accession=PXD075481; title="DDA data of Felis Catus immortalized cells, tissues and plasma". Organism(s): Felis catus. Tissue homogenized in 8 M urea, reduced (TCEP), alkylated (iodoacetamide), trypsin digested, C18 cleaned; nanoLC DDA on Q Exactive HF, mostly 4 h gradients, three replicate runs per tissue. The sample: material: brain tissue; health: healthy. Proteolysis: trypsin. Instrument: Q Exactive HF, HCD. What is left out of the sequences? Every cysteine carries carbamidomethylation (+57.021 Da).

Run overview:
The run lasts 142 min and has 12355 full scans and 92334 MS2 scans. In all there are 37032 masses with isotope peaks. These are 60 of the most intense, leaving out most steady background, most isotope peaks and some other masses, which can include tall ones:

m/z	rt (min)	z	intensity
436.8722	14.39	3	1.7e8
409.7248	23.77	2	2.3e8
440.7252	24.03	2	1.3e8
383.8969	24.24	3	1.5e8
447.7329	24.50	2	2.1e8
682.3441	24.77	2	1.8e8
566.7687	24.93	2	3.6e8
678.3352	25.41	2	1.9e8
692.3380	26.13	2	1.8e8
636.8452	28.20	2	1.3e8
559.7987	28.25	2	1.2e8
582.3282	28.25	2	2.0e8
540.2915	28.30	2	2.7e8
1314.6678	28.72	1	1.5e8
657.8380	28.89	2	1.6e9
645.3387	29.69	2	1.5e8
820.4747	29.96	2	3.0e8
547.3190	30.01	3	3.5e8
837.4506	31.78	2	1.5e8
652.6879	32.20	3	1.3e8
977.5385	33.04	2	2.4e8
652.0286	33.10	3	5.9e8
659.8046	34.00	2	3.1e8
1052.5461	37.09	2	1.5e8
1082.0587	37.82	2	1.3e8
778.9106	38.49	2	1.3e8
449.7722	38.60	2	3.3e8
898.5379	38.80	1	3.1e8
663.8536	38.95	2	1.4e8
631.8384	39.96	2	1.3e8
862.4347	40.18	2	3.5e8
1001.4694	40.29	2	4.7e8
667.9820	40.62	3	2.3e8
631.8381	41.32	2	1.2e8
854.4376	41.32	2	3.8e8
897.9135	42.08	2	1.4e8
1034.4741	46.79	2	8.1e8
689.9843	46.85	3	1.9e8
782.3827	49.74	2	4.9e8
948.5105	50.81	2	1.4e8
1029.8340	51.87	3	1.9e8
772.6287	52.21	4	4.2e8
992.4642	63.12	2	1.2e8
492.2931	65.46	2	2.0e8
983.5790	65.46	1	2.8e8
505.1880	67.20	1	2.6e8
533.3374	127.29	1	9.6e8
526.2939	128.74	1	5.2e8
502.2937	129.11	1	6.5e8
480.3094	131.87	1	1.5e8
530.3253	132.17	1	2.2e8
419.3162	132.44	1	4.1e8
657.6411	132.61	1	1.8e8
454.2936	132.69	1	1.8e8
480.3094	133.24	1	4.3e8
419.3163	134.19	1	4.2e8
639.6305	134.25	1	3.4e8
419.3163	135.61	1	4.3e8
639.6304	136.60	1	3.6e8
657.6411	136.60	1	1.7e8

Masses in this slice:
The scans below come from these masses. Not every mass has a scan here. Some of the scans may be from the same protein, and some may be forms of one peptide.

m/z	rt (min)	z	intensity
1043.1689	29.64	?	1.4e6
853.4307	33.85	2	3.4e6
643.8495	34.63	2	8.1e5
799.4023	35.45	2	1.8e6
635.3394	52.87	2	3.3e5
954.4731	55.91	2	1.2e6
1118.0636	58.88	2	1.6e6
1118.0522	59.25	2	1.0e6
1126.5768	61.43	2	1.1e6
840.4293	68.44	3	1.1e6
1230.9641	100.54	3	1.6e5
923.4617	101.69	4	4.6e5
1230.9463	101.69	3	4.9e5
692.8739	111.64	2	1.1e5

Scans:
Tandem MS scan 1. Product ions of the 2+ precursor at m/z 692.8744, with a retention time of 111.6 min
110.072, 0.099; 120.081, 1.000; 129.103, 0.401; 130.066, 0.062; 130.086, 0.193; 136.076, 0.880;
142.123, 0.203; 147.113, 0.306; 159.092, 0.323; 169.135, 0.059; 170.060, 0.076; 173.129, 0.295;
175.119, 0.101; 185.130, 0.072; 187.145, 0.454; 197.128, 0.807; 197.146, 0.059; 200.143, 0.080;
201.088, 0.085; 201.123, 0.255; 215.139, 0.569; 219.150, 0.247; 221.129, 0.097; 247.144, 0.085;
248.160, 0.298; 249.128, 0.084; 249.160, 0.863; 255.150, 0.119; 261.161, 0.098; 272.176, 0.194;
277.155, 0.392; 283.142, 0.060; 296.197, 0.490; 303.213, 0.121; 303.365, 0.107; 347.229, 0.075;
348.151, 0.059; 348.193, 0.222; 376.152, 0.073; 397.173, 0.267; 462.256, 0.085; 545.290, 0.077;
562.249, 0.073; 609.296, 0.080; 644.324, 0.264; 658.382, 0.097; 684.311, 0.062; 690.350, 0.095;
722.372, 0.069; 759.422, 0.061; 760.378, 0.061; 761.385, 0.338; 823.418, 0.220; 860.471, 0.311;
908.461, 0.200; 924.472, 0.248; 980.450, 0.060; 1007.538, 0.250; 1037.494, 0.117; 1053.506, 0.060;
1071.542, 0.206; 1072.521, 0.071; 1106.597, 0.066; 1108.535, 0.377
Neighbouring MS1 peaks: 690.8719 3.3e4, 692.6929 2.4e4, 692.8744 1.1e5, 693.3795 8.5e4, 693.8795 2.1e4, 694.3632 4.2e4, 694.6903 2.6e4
Peak labels: y1 +K at 147.113, y2 +T at 248.160, y3 +V at 347.229, y4 +D at 462.256, y5 +M[Oxidation] at 609.296, y6 +L at 722.372, y7 +T at 823.418, y8 +T at 924.472, y9 +F at 1071.542, b2 +LT at 215.139, y1-H2O at 129.103, y1-NH3 at 130.086, y5-CH4SO at 545.290, y6-CH4SO at 658.382, y7-CH4SO at 759.422, y8-CH4SO at 860.471, y9-CH4SO at 1007.538, b2-H2O at 197.128, b3-H2O at 296.197, a2 at 187.145, internal TVF at 348.193, internal LM[Oxidation]D at 376.152, immonium F at 120.081
Likeliest peptide: LTVFTTLM[Oxidation]DVTK (high, 99%)
From: Acid ceramidase (ASAH1, A0ABI7WUS1)

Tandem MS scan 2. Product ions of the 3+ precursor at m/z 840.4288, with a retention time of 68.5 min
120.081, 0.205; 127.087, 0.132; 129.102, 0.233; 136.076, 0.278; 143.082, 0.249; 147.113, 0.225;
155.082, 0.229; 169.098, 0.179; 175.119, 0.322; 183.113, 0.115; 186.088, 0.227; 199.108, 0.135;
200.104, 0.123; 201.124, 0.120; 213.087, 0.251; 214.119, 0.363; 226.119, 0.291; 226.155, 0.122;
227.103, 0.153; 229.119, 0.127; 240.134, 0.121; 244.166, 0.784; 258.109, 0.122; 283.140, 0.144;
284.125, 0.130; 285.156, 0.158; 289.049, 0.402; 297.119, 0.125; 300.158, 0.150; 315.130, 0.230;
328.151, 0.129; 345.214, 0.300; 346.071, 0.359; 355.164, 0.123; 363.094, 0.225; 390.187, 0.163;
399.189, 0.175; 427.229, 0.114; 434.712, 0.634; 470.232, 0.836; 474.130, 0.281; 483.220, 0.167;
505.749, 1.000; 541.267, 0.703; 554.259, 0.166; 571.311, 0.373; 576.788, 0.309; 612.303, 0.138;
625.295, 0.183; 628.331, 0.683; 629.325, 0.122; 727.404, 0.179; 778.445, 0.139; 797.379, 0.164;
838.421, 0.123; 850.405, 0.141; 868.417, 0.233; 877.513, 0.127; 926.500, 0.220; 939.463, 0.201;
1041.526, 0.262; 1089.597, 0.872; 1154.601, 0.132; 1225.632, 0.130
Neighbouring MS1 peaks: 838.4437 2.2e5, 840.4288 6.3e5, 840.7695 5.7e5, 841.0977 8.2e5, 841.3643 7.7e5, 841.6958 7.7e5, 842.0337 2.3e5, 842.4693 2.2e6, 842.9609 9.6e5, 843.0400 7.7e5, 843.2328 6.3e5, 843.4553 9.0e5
Peak labels: y1 +K at 147.113, y2 +P at 244.166, y3 +T at 345.214, y5 +PE at 571.311, y6 +G at 628.331, y7 +V at 727.404, y9 +AQ at 926.500, y10 +D at 1041.526, y11 +L at 1154.601, y12 +A at 1225.632, b2 +GP at 155.082, b3 +Q at 283.140, b5 +EA at 483.220, b6 +A at 554.259, b7 +A at 625.295, b9 +TA at 797.379, b10 +A at 868.417, b11 +A at 939.463, y1-H2O at 129.102, y2-H2O at 226.155, y4-NH3 2+ at 229.119, b10-H2O at 850.405, a2 at 127.087, internal AAA at 214.119, internal GPE at 284.125, internal QVG at 285.156, internal ALD at 300.158, internal DAQ at 315.130, internal PET at 328.151, internal PQE at 355.164
Likeliest peptide: GPQEAAATAAAAAAAAALDAQVGPETPK (high, 99%)
From: APC membrane recruitment protein 2 (AMER2, A0ABI7Z6N0)

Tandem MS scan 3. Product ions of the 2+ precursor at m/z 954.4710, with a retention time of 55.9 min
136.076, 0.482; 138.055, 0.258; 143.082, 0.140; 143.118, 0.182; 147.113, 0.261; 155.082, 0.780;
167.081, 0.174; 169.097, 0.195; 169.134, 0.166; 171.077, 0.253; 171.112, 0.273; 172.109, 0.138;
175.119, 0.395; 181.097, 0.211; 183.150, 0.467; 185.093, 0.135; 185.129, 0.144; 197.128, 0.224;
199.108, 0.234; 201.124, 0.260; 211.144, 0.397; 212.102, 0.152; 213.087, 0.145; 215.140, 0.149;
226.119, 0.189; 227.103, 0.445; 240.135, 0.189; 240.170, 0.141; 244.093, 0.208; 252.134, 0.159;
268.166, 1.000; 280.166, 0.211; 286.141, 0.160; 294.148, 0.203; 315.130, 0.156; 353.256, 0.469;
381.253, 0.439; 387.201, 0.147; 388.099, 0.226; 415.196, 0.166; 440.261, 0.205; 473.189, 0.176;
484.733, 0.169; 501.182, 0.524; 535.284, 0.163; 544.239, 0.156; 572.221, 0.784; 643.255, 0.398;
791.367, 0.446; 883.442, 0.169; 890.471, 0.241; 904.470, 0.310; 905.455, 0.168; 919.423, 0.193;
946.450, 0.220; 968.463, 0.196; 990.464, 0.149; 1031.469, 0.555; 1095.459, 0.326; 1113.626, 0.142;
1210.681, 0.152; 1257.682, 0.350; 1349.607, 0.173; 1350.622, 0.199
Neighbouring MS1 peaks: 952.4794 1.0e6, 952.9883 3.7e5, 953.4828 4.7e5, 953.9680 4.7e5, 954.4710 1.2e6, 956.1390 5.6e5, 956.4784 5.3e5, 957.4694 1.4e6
Peak labels: y1 +K at 147.113, y2 +M[Oxidation] at 294.148, y9 at 1095.459, b2 +LP at 211.144, b3 +G at 268.166, b4 +L at 381.253, y9-CH4SO at 1031.469, y12-CH4SO at 1349.607, a2 at 183.150, a3 at 240.170, a4 at 353.256, internal PGP at 252.134, internal PGPY at 415.196, internal PGPYE at 544.239, immonium Y at 136.076, y12-CH4SO M+1 at 1350.622
Likeliest peptide: LPGLLGNFPGPYEEEM[Oxidation]K picked at isotope +1 (low, 45%); else LPGLLGNFP[Oxidation]GPYEEEMK picked at isotope +1 (very low, 5%)
From: Acid ceramidase (ASAH1, A0ABI7WUS1), if the peptide is right

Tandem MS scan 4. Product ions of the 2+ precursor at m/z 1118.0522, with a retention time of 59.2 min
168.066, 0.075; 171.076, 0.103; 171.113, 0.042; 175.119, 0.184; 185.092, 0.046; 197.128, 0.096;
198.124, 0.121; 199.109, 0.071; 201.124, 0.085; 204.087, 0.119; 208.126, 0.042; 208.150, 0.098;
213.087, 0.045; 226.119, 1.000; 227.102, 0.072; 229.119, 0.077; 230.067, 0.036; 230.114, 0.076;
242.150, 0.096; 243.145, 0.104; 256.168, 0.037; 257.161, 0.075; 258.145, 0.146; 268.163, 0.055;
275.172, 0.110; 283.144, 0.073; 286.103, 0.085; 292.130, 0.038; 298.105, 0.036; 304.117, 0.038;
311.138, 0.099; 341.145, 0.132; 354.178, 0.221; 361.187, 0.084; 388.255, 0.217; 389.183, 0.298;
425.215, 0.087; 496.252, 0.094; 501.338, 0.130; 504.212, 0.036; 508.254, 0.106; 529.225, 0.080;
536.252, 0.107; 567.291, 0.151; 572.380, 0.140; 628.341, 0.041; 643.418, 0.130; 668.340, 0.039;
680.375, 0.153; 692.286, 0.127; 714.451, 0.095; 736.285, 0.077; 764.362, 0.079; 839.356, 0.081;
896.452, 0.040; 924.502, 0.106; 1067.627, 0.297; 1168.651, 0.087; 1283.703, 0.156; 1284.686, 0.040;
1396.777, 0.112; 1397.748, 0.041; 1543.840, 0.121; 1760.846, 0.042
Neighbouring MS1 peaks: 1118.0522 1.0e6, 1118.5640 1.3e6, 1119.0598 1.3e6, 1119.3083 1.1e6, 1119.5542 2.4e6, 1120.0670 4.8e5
Peak labels: y2 +QK at 275.172, y3 +L at 388.255, y4 +I at 501.338, y5 +A at 572.380, y6 +A at 643.418, y7 +A at 714.451, y10 +PQQ at 1067.627, y11 +T at 1168.651, y12 +D at 1283.703, y13 +L at 1396.777, y14 +F at 1543.840, b3 +STD at 304.117, b5 +PQ at 529.225, b6 +Y at 692.286, b7 +F at 839.356, y2-H2O at 257.161, y2-NH3 at 258.145, b2-H2O at 171.076, b3-H2O at 286.103, internal AAI at 256.168, internal DPQ at 341.145, internal PQQ at 354.178, internal PQY at 389.183, internal PQQA at 425.215, internal PQQAA at 496.252, internal DPQY at 504.212, internal PQYF at 536.252, internal PQQAAA at 567.291, internal PQYFLD at 764.362
Likeliest peptide: STDPQYFLDTPQQAAAILQK (high, 99%)
From: Hydroxypyruvate isomerase (putative) (HYI, A0ABI8AF89)

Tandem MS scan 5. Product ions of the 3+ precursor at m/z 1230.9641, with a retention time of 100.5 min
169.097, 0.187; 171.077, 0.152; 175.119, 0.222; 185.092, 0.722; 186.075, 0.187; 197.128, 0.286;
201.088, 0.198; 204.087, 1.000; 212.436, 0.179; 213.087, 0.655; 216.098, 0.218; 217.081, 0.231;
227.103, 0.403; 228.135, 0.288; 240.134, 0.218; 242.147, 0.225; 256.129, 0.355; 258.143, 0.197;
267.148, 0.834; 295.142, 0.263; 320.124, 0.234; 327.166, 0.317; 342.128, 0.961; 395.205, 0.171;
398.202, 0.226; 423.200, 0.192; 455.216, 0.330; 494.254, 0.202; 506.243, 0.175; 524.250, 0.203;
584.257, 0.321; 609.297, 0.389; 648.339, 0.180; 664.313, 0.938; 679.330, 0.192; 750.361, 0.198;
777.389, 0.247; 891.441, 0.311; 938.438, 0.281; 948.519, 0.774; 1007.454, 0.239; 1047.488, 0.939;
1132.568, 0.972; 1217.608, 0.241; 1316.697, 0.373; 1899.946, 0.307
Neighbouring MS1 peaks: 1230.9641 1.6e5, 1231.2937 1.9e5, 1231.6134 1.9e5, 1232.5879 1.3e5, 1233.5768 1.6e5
Peak labels: y4 at 506.243, y6 +GT at 664.313, y7 +L at 777.389, y8 +N at 891.441, y11 +GAL at 1132.568, y18 at 1899.946, b2 +VP at 197.128, b5 +APE at 494.254, b10 at 1047.488, b12 +VA at 1217.608, b13 +V at 1316.697, y2-H2O at 258.143, y5-H2O 2+ at 295.142, internal ALG at 242.147, internal SAP at 256.129, internal PDE at 342.128, internal PDELE at 584.257
Likeliest peptide: VPAPEPPTEEVAVDTTSAPDELEALGALNLGTTEEK (fairly high, 90%)
From: SH3 domain-containing protein (NCKIPSD, A0ABI8A9V0)

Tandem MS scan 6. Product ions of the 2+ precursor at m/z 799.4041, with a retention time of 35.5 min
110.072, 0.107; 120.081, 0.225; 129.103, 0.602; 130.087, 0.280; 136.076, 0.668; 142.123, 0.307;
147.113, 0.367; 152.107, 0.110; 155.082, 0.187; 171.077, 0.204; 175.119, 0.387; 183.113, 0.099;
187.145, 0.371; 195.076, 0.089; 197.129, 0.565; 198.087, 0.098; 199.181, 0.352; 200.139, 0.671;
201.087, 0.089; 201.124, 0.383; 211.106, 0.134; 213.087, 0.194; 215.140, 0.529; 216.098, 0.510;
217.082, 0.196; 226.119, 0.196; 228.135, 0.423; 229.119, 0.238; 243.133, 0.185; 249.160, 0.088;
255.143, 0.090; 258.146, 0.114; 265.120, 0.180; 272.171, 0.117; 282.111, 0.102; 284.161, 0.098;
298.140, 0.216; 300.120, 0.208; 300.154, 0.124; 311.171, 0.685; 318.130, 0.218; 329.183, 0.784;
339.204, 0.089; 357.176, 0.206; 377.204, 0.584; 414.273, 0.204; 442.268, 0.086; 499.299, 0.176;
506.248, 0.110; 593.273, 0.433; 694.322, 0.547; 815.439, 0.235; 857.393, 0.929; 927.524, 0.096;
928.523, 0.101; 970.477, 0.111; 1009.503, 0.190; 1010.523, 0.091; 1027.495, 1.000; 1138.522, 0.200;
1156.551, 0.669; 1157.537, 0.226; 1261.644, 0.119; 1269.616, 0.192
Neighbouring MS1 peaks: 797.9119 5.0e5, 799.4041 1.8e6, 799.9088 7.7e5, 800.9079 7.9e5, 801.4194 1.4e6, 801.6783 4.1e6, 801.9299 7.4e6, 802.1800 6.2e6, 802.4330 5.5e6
Peak labels: y1 +K at 147.113, y3 +TE at 377.204, y4 +E at 506.248, y5 +S at 593.273, y6 +T at 694.322, y7 +Y at 857.393, y8 +I at 970.477, y9 +G at 1027.495, y10 +E at 1156.551, y11 +L at 1269.616, b2 +LT at 215.140, b3 +N at 329.183, b4 +L at 442.268, y1-H2O at 129.103, y1-NH3 at 130.087, y2-H2O at 258.146, y10-H2O at 1138.522, b2-H2O at 197.129, b3-H2O at 311.171, a2 at 187.145, a4 at 414.273, internal TN-H2O at 198.087, internal NL-CO at 200.139, internal TN at 216.098, internal SE at 217.082, internal NL at 228.135, internal LE at 243.133, internal YT at 265.120, internal TSE-H2O at 300.120, internal LEG at 300.154, internal TSE at 318.130, internal NLE at 357.176, immonium Y at 136.076
Likeliest peptide: LTNLEGIYTSETEK (high, 99%)
From: Myosin VA (MYO5A, A0ABI7XE06)

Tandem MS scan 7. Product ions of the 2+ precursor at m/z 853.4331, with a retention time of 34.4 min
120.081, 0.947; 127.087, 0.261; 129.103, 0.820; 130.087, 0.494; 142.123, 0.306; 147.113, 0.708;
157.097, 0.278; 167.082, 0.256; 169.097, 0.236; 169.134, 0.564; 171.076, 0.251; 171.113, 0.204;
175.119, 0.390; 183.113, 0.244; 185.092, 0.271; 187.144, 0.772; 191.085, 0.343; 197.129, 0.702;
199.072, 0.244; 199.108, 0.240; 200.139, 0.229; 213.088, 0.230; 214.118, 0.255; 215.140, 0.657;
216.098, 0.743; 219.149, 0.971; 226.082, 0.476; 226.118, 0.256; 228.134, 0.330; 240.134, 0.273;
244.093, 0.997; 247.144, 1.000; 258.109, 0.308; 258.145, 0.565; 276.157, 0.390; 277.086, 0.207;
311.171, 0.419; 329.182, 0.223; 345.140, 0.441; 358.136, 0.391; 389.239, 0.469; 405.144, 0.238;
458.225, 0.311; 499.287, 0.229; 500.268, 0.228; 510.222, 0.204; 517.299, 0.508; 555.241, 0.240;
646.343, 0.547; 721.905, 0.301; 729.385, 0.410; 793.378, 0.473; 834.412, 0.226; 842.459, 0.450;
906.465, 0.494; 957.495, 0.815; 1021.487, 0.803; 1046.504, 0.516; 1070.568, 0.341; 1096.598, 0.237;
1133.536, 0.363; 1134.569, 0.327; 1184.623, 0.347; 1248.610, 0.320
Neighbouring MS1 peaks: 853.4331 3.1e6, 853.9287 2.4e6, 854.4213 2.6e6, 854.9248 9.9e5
Peak labels: y1 +K at 147.113, y2 +E at 276.157, y3 +L at 389.239, y4 +Q at 517.299, y5 +E at 646.343, y6 +M[Oxidation] at 793.378, y7 +L at 906.465, y8 +D at 1021.487, y9 +L at 1134.569, y10 +N at 1248.610, b2 +LT at 215.140, b3 +N at 329.182, b4 +E at 458.225, y1-H2O at 129.103, y1-NH3 at 130.087, y2-H2O at 258.145, y4-H2O at 499.287, y4-NH3 at 500.268, y7-CH4SO at 842.459, y8-CH4SO at 957.495, y9-CH4SO at 1070.568, y10-CH4SO at 1184.623, b2-H2O at 197.129, b3-H2O at 311.171, b5-NH3 at 555.241, a2 at 187.144, internal TNE at 345.140, internal NEN at 358.136, internal M[Oxidation]EQ at 405.144
Likeliest peptide: LTNENLDLM[Oxidation]EQLEK (high, 99%)
From: Myosin VA (MYO5A, A0ABI7XE06)

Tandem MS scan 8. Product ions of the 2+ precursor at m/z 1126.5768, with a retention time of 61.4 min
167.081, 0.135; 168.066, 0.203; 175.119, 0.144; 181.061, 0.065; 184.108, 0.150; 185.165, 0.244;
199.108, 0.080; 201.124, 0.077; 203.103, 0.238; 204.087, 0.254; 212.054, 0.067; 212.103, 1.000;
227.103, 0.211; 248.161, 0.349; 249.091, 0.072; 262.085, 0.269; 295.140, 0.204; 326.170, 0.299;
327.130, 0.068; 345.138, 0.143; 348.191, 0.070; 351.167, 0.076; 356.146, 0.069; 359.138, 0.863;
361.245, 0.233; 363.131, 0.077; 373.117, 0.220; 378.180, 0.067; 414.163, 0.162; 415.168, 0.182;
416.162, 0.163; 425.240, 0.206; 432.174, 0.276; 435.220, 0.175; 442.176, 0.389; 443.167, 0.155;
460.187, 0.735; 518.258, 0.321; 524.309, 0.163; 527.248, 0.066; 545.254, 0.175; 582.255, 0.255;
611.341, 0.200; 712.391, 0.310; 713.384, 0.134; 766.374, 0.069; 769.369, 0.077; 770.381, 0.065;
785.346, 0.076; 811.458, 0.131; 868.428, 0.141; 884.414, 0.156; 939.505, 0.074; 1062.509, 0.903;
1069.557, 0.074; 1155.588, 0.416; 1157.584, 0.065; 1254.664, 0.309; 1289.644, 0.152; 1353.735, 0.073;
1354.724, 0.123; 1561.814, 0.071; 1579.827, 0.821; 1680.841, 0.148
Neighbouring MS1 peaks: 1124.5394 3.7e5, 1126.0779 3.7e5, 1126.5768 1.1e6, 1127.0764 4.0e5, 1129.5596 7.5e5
Peak labels: y2 +TK at 248.161, y3 +L at 361.245, y4 +Y at 524.309, y5 +S at 611.341, y6 +T at 712.391, y7 +V at 811.458, y8 +Q at 939.505, y10 +SE at 1155.588, y11 +V at 1254.664, y12 +V at 1353.735, y14 +PE at 1579.827, b4 at 425.240, b7 +M[Oxidation]TP at 770.381, y14-H2O at 1561.814, a2 at 185.165, internal PEV at 326.170
Likeliest peptide: LVPN[Deamidated]M[Oxidation]TPEVVSEQVTSYLTK (fairly high, 90%); else LVPNM[Oxidation]TPEVVSEQVTSYLTK picked at isotope +1 (very low, 5%)
From: Cytosolic non-specific dipeptidase (CNDP2, A0ABI7X4T6)

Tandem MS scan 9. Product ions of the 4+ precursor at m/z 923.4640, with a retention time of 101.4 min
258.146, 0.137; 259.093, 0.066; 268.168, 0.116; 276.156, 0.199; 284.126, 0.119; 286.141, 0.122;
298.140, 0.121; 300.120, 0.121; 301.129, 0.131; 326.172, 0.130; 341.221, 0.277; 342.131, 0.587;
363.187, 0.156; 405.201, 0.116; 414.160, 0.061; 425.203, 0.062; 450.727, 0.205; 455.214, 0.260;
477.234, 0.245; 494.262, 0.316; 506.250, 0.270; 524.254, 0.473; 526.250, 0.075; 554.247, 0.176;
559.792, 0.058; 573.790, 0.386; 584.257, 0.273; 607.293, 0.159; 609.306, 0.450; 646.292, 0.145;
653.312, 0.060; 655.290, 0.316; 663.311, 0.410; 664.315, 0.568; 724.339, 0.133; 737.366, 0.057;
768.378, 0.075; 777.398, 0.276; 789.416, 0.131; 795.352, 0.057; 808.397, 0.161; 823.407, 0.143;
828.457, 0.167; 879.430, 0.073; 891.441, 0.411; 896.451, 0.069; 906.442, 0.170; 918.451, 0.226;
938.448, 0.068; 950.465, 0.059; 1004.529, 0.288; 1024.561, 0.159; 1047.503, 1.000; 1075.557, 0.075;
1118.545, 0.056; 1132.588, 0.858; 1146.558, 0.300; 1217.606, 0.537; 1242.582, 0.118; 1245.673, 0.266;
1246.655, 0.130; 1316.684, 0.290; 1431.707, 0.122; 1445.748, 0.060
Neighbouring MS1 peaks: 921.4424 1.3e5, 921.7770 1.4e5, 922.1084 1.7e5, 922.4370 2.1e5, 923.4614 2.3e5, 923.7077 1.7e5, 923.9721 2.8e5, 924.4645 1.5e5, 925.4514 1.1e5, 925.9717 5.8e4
Same neutral mass as scan 5, in a different charge state. Recurring here: scan 5's b10, b12, b13, y4, y6, y7, y8 and y11.
Peak labels: y2 +EK at 276.156, y3 +E at 405.201, y4 +T at 506.250, y5 +T at 607.293, y6 +G at 664.315, y7 +L at 777.398, y8 +N at 891.441, y9 +L at 1004.529, y10 +A at 1075.557, y11 +G at 1132.588, y12 +L at 1245.673, y14 +EA at 1445.748, b3 +VPA at 268.168, b5 +PE at 494.262, b8 +PPT at 789.416, b9 +E at 918.451, b10 +E at 1047.503, b11 +V at 1146.558, b12 +A at 1217.606, b13 +V at 1316.684, b14 +D at 1431.707, y2-H2O at 258.146, internal EE at 259.093, internal APD at 284.126, internal AVD at 286.141, internal APE at 298.140, internal LNL at 341.221, internal PDE at 342.131, internal EPPT at 425.203, internal PDEL at 455.214, internal PPTEE at 554.247, internal PDELE at 584.257, internal PPTEEV at 653.312
Likeliest peptide: VPAPEPPTEEVAVDTTSAPDELEALGALNLGTTEEK (high, 99%)
From: SH3 domain-containing protein (NCKIPSD, A0ABI8A9V0)

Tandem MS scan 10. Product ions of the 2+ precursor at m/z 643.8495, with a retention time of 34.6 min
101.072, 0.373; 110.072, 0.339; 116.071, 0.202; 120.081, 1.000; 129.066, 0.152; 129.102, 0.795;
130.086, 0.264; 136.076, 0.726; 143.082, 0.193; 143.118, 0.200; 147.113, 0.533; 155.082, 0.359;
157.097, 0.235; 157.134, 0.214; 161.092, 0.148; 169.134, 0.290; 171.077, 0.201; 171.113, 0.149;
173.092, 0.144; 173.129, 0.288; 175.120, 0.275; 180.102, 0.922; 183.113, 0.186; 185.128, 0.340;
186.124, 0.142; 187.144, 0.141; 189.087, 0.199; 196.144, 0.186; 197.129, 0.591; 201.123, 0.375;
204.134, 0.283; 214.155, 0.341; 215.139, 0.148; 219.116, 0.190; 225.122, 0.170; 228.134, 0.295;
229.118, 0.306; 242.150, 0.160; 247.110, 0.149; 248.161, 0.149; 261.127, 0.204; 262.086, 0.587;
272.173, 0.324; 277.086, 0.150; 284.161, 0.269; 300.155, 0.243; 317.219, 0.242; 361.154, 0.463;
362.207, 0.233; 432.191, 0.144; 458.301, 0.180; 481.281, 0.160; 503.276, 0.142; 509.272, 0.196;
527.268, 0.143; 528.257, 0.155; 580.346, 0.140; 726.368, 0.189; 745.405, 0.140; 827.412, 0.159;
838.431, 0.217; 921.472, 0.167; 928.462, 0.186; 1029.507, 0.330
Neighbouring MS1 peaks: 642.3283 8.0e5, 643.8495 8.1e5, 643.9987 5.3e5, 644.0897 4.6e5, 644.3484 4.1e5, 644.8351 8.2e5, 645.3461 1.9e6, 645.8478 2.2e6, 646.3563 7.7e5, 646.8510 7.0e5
Peak labels: y1 +K at 147.113, y2 +G at 204.134, y3 +I at 317.219, y7 at 745.405, b2 +QL at 242.150, y1-H2O at 129.102, y1-NH3 at 130.086, y2-H2O at 186.124, b2-NH3 at 225.122, b9-NH3 at 838.431, a1 at 101.072, a2 at 214.155
Likeliest peptide: QLGGSVELADIGK (high, 99%)
From: Cytosolic non-specific dipeptidase (CNDP2, A0ABI7X4T6)
Further peaks fit a co-eluting peptide: IM[Oxidation]EVIDAITTTAQSHQR [z=3] - y1 at 175.120, b2 at 261.127, y4 at 527.268, y6 at 726.368, y7 at 827.412, y8 at 928.462, y9 at 1029.507

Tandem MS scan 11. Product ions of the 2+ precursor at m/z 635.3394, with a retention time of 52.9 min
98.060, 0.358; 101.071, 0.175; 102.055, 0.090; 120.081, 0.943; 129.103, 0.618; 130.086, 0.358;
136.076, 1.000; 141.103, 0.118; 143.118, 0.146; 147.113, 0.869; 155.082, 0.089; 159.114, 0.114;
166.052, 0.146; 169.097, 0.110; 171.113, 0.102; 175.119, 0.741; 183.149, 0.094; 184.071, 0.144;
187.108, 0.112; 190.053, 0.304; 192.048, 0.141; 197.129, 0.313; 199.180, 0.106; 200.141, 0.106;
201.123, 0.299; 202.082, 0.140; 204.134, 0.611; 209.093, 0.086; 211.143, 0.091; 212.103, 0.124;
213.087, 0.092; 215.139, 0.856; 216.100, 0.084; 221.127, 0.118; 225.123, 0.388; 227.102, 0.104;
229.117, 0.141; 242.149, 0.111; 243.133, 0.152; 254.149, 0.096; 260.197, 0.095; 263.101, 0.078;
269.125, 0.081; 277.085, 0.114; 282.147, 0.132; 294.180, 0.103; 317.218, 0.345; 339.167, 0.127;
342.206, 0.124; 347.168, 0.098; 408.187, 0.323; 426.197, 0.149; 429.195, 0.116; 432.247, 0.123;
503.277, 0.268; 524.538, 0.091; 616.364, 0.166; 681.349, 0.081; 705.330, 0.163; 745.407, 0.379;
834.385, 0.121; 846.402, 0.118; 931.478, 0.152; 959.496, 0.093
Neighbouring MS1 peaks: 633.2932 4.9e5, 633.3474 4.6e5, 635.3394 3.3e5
Relative to scan 10, the neutral mass is about 17.02 Da lighter. Recurring here: scan 10's y1, y2, y3 and y7. Shifted by that mass: scan 10's b2 to 225.123.
Peak labels: y1 +K at 147.113, y2 +G at 204.134, y3 +I at 317.218, y4 +D at 432.247, y5 +A at 503.277, y6 +L at 616.364, y7 +E at 745.407, b2 +[Gln->pyro-Glu]-QL at 225.123, b3 +G at 282.147, b4 +G at 339.167, b5 +S at 426.197, y1-H2O at 129.103, y1-NH3 at 130.086, y2-NH3 at 187.108, b5-H2O at 408.187, a2 at 197.129, a3 at 254.149, internal GGS-H2O at 184.071, internal GGS at 202.082, internal ELAD at 429.195, immonium Q at 101.071, immonium E at 102.055
Likeliest peptide: [Gln->pyro-Glu]-QLGGSVELADIGK (high, 99%)
From: Cytosolic non-specific dipeptidase (CNDP2, A0ABI7X4T6)

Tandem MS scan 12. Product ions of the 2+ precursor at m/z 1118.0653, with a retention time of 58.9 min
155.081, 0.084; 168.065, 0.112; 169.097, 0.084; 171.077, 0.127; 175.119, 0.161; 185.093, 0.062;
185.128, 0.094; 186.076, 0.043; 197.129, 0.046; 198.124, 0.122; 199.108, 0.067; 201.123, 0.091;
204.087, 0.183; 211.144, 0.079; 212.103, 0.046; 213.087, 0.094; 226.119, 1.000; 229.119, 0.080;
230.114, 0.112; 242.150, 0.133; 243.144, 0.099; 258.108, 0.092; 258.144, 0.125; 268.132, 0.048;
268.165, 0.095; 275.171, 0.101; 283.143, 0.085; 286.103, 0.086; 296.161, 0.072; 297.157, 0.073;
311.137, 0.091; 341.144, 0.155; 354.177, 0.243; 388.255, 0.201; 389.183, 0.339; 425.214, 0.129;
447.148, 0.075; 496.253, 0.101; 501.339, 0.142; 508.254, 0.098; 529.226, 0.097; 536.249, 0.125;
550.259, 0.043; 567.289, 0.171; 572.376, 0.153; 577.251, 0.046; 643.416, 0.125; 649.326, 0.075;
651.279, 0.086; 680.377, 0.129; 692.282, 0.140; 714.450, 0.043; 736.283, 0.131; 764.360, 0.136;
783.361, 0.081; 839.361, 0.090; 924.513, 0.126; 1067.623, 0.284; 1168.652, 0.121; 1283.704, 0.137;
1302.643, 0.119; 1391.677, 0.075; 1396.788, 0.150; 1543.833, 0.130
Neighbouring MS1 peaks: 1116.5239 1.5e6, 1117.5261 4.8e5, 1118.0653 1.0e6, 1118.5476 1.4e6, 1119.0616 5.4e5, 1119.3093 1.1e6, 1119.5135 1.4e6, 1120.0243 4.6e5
The same precursor as scan 4 and at about the same time. Recurring here: that scan's y5, y6, y7, y10, y11, y12, y13 and y14.
Peak labels: y2 +QK at 275.171, y3 +L at 388.255, y4 +I at 501.339, y5 +A at 572.376, y6 +A at 643.416, y7 +A at 714.450, y10 +PQQ at 1067.623, y11 +T at 1168.652, y12 +D at 1283.704, y13 +L at 1396.788, y14 +F at 1543.833, b5 at 529.226, b6 +Y at 692.282, b7 +F at 839.361, y2-NH3 at 258.144, b2-H2O at 171.077, b3-H2O at 286.103, internal DPQ at 341.144, internal PQQ at 354.177, internal PQY at 389.183, internal PQQA at 425.214, internal PQQAA at 496.253, internal PQYF at 536.249, internal PQQAAA at 567.289, internal PQYFLD at 764.360
Likeliest peptide: STDPQYFLDTPQQAAAILQK (high, 99%)
From: Hydroxypyruvate isomerase (putative) (HYI, A0ABI8AF89)

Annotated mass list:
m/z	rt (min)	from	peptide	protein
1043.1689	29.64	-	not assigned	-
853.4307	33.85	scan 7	LTNENLDLM[Oxidation]EQLEK	MYO5A
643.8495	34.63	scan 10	QLGGSVELADIGK	CNDP2
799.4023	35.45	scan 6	LTNLEGIYTSETEK	MYO5A
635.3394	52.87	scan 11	[Gln->pyro-Glu]-QLGGSVELADIGK	CNDP2
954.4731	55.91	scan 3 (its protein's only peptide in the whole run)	LPGLLGNFPGPYEEEM[Oxidation]K picked at isotope +1 (only a guess)	ASAH1, if the peptide is right (rests on one peptide)
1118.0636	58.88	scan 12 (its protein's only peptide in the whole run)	STDPQYFLDTPQQAAAILQK	HYI (rests on one peptide)
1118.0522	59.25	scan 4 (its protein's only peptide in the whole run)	STDPQYFLDTPQQAAAILQK	HYI (rests on one peptide)
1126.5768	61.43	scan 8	LVPN[Deamidated]M[Oxidation]TPEVVSEQVTSYLTK	CNDP2
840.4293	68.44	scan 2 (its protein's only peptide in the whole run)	GPQEAAATAAAAAAAAALDAQVGPETPK	AMER2 (rests on one peptide)
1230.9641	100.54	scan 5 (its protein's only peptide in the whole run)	VPAPEPPTEEVAVDTTSAPDELEALGALNLGTTEEK	NCKIPSD (rests on one peptide)
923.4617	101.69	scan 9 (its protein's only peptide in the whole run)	VPAPEPPTEEVAVDTTSAPDELEALGALNLGTTEEK	NCKIPSD (rests on one peptide)
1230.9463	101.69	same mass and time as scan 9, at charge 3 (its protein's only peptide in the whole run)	VPAPEPPTEEVAVDTTSAPDELEALGALNLGTTEEK	NCKIPSD (rests on one peptide)
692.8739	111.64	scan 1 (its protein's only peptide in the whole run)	LTVFTTLM[Oxidation]DVTK	ASAH1 (rests on one peptide)

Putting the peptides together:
- Scans 6 and 7: 2 peptides of Myosin VA (MYO5A, A0ABI7XE06). These scans cover residues 921-934 and 1376-1389 of its 1823 residues.
- Scans 8, 10 and 11: 2 peptides of Cytosolic non-specific dipeptidase (CNDP2, A0ABI7X4T6). These scans cover residues 54-66 and 344-363 of its 475 residues.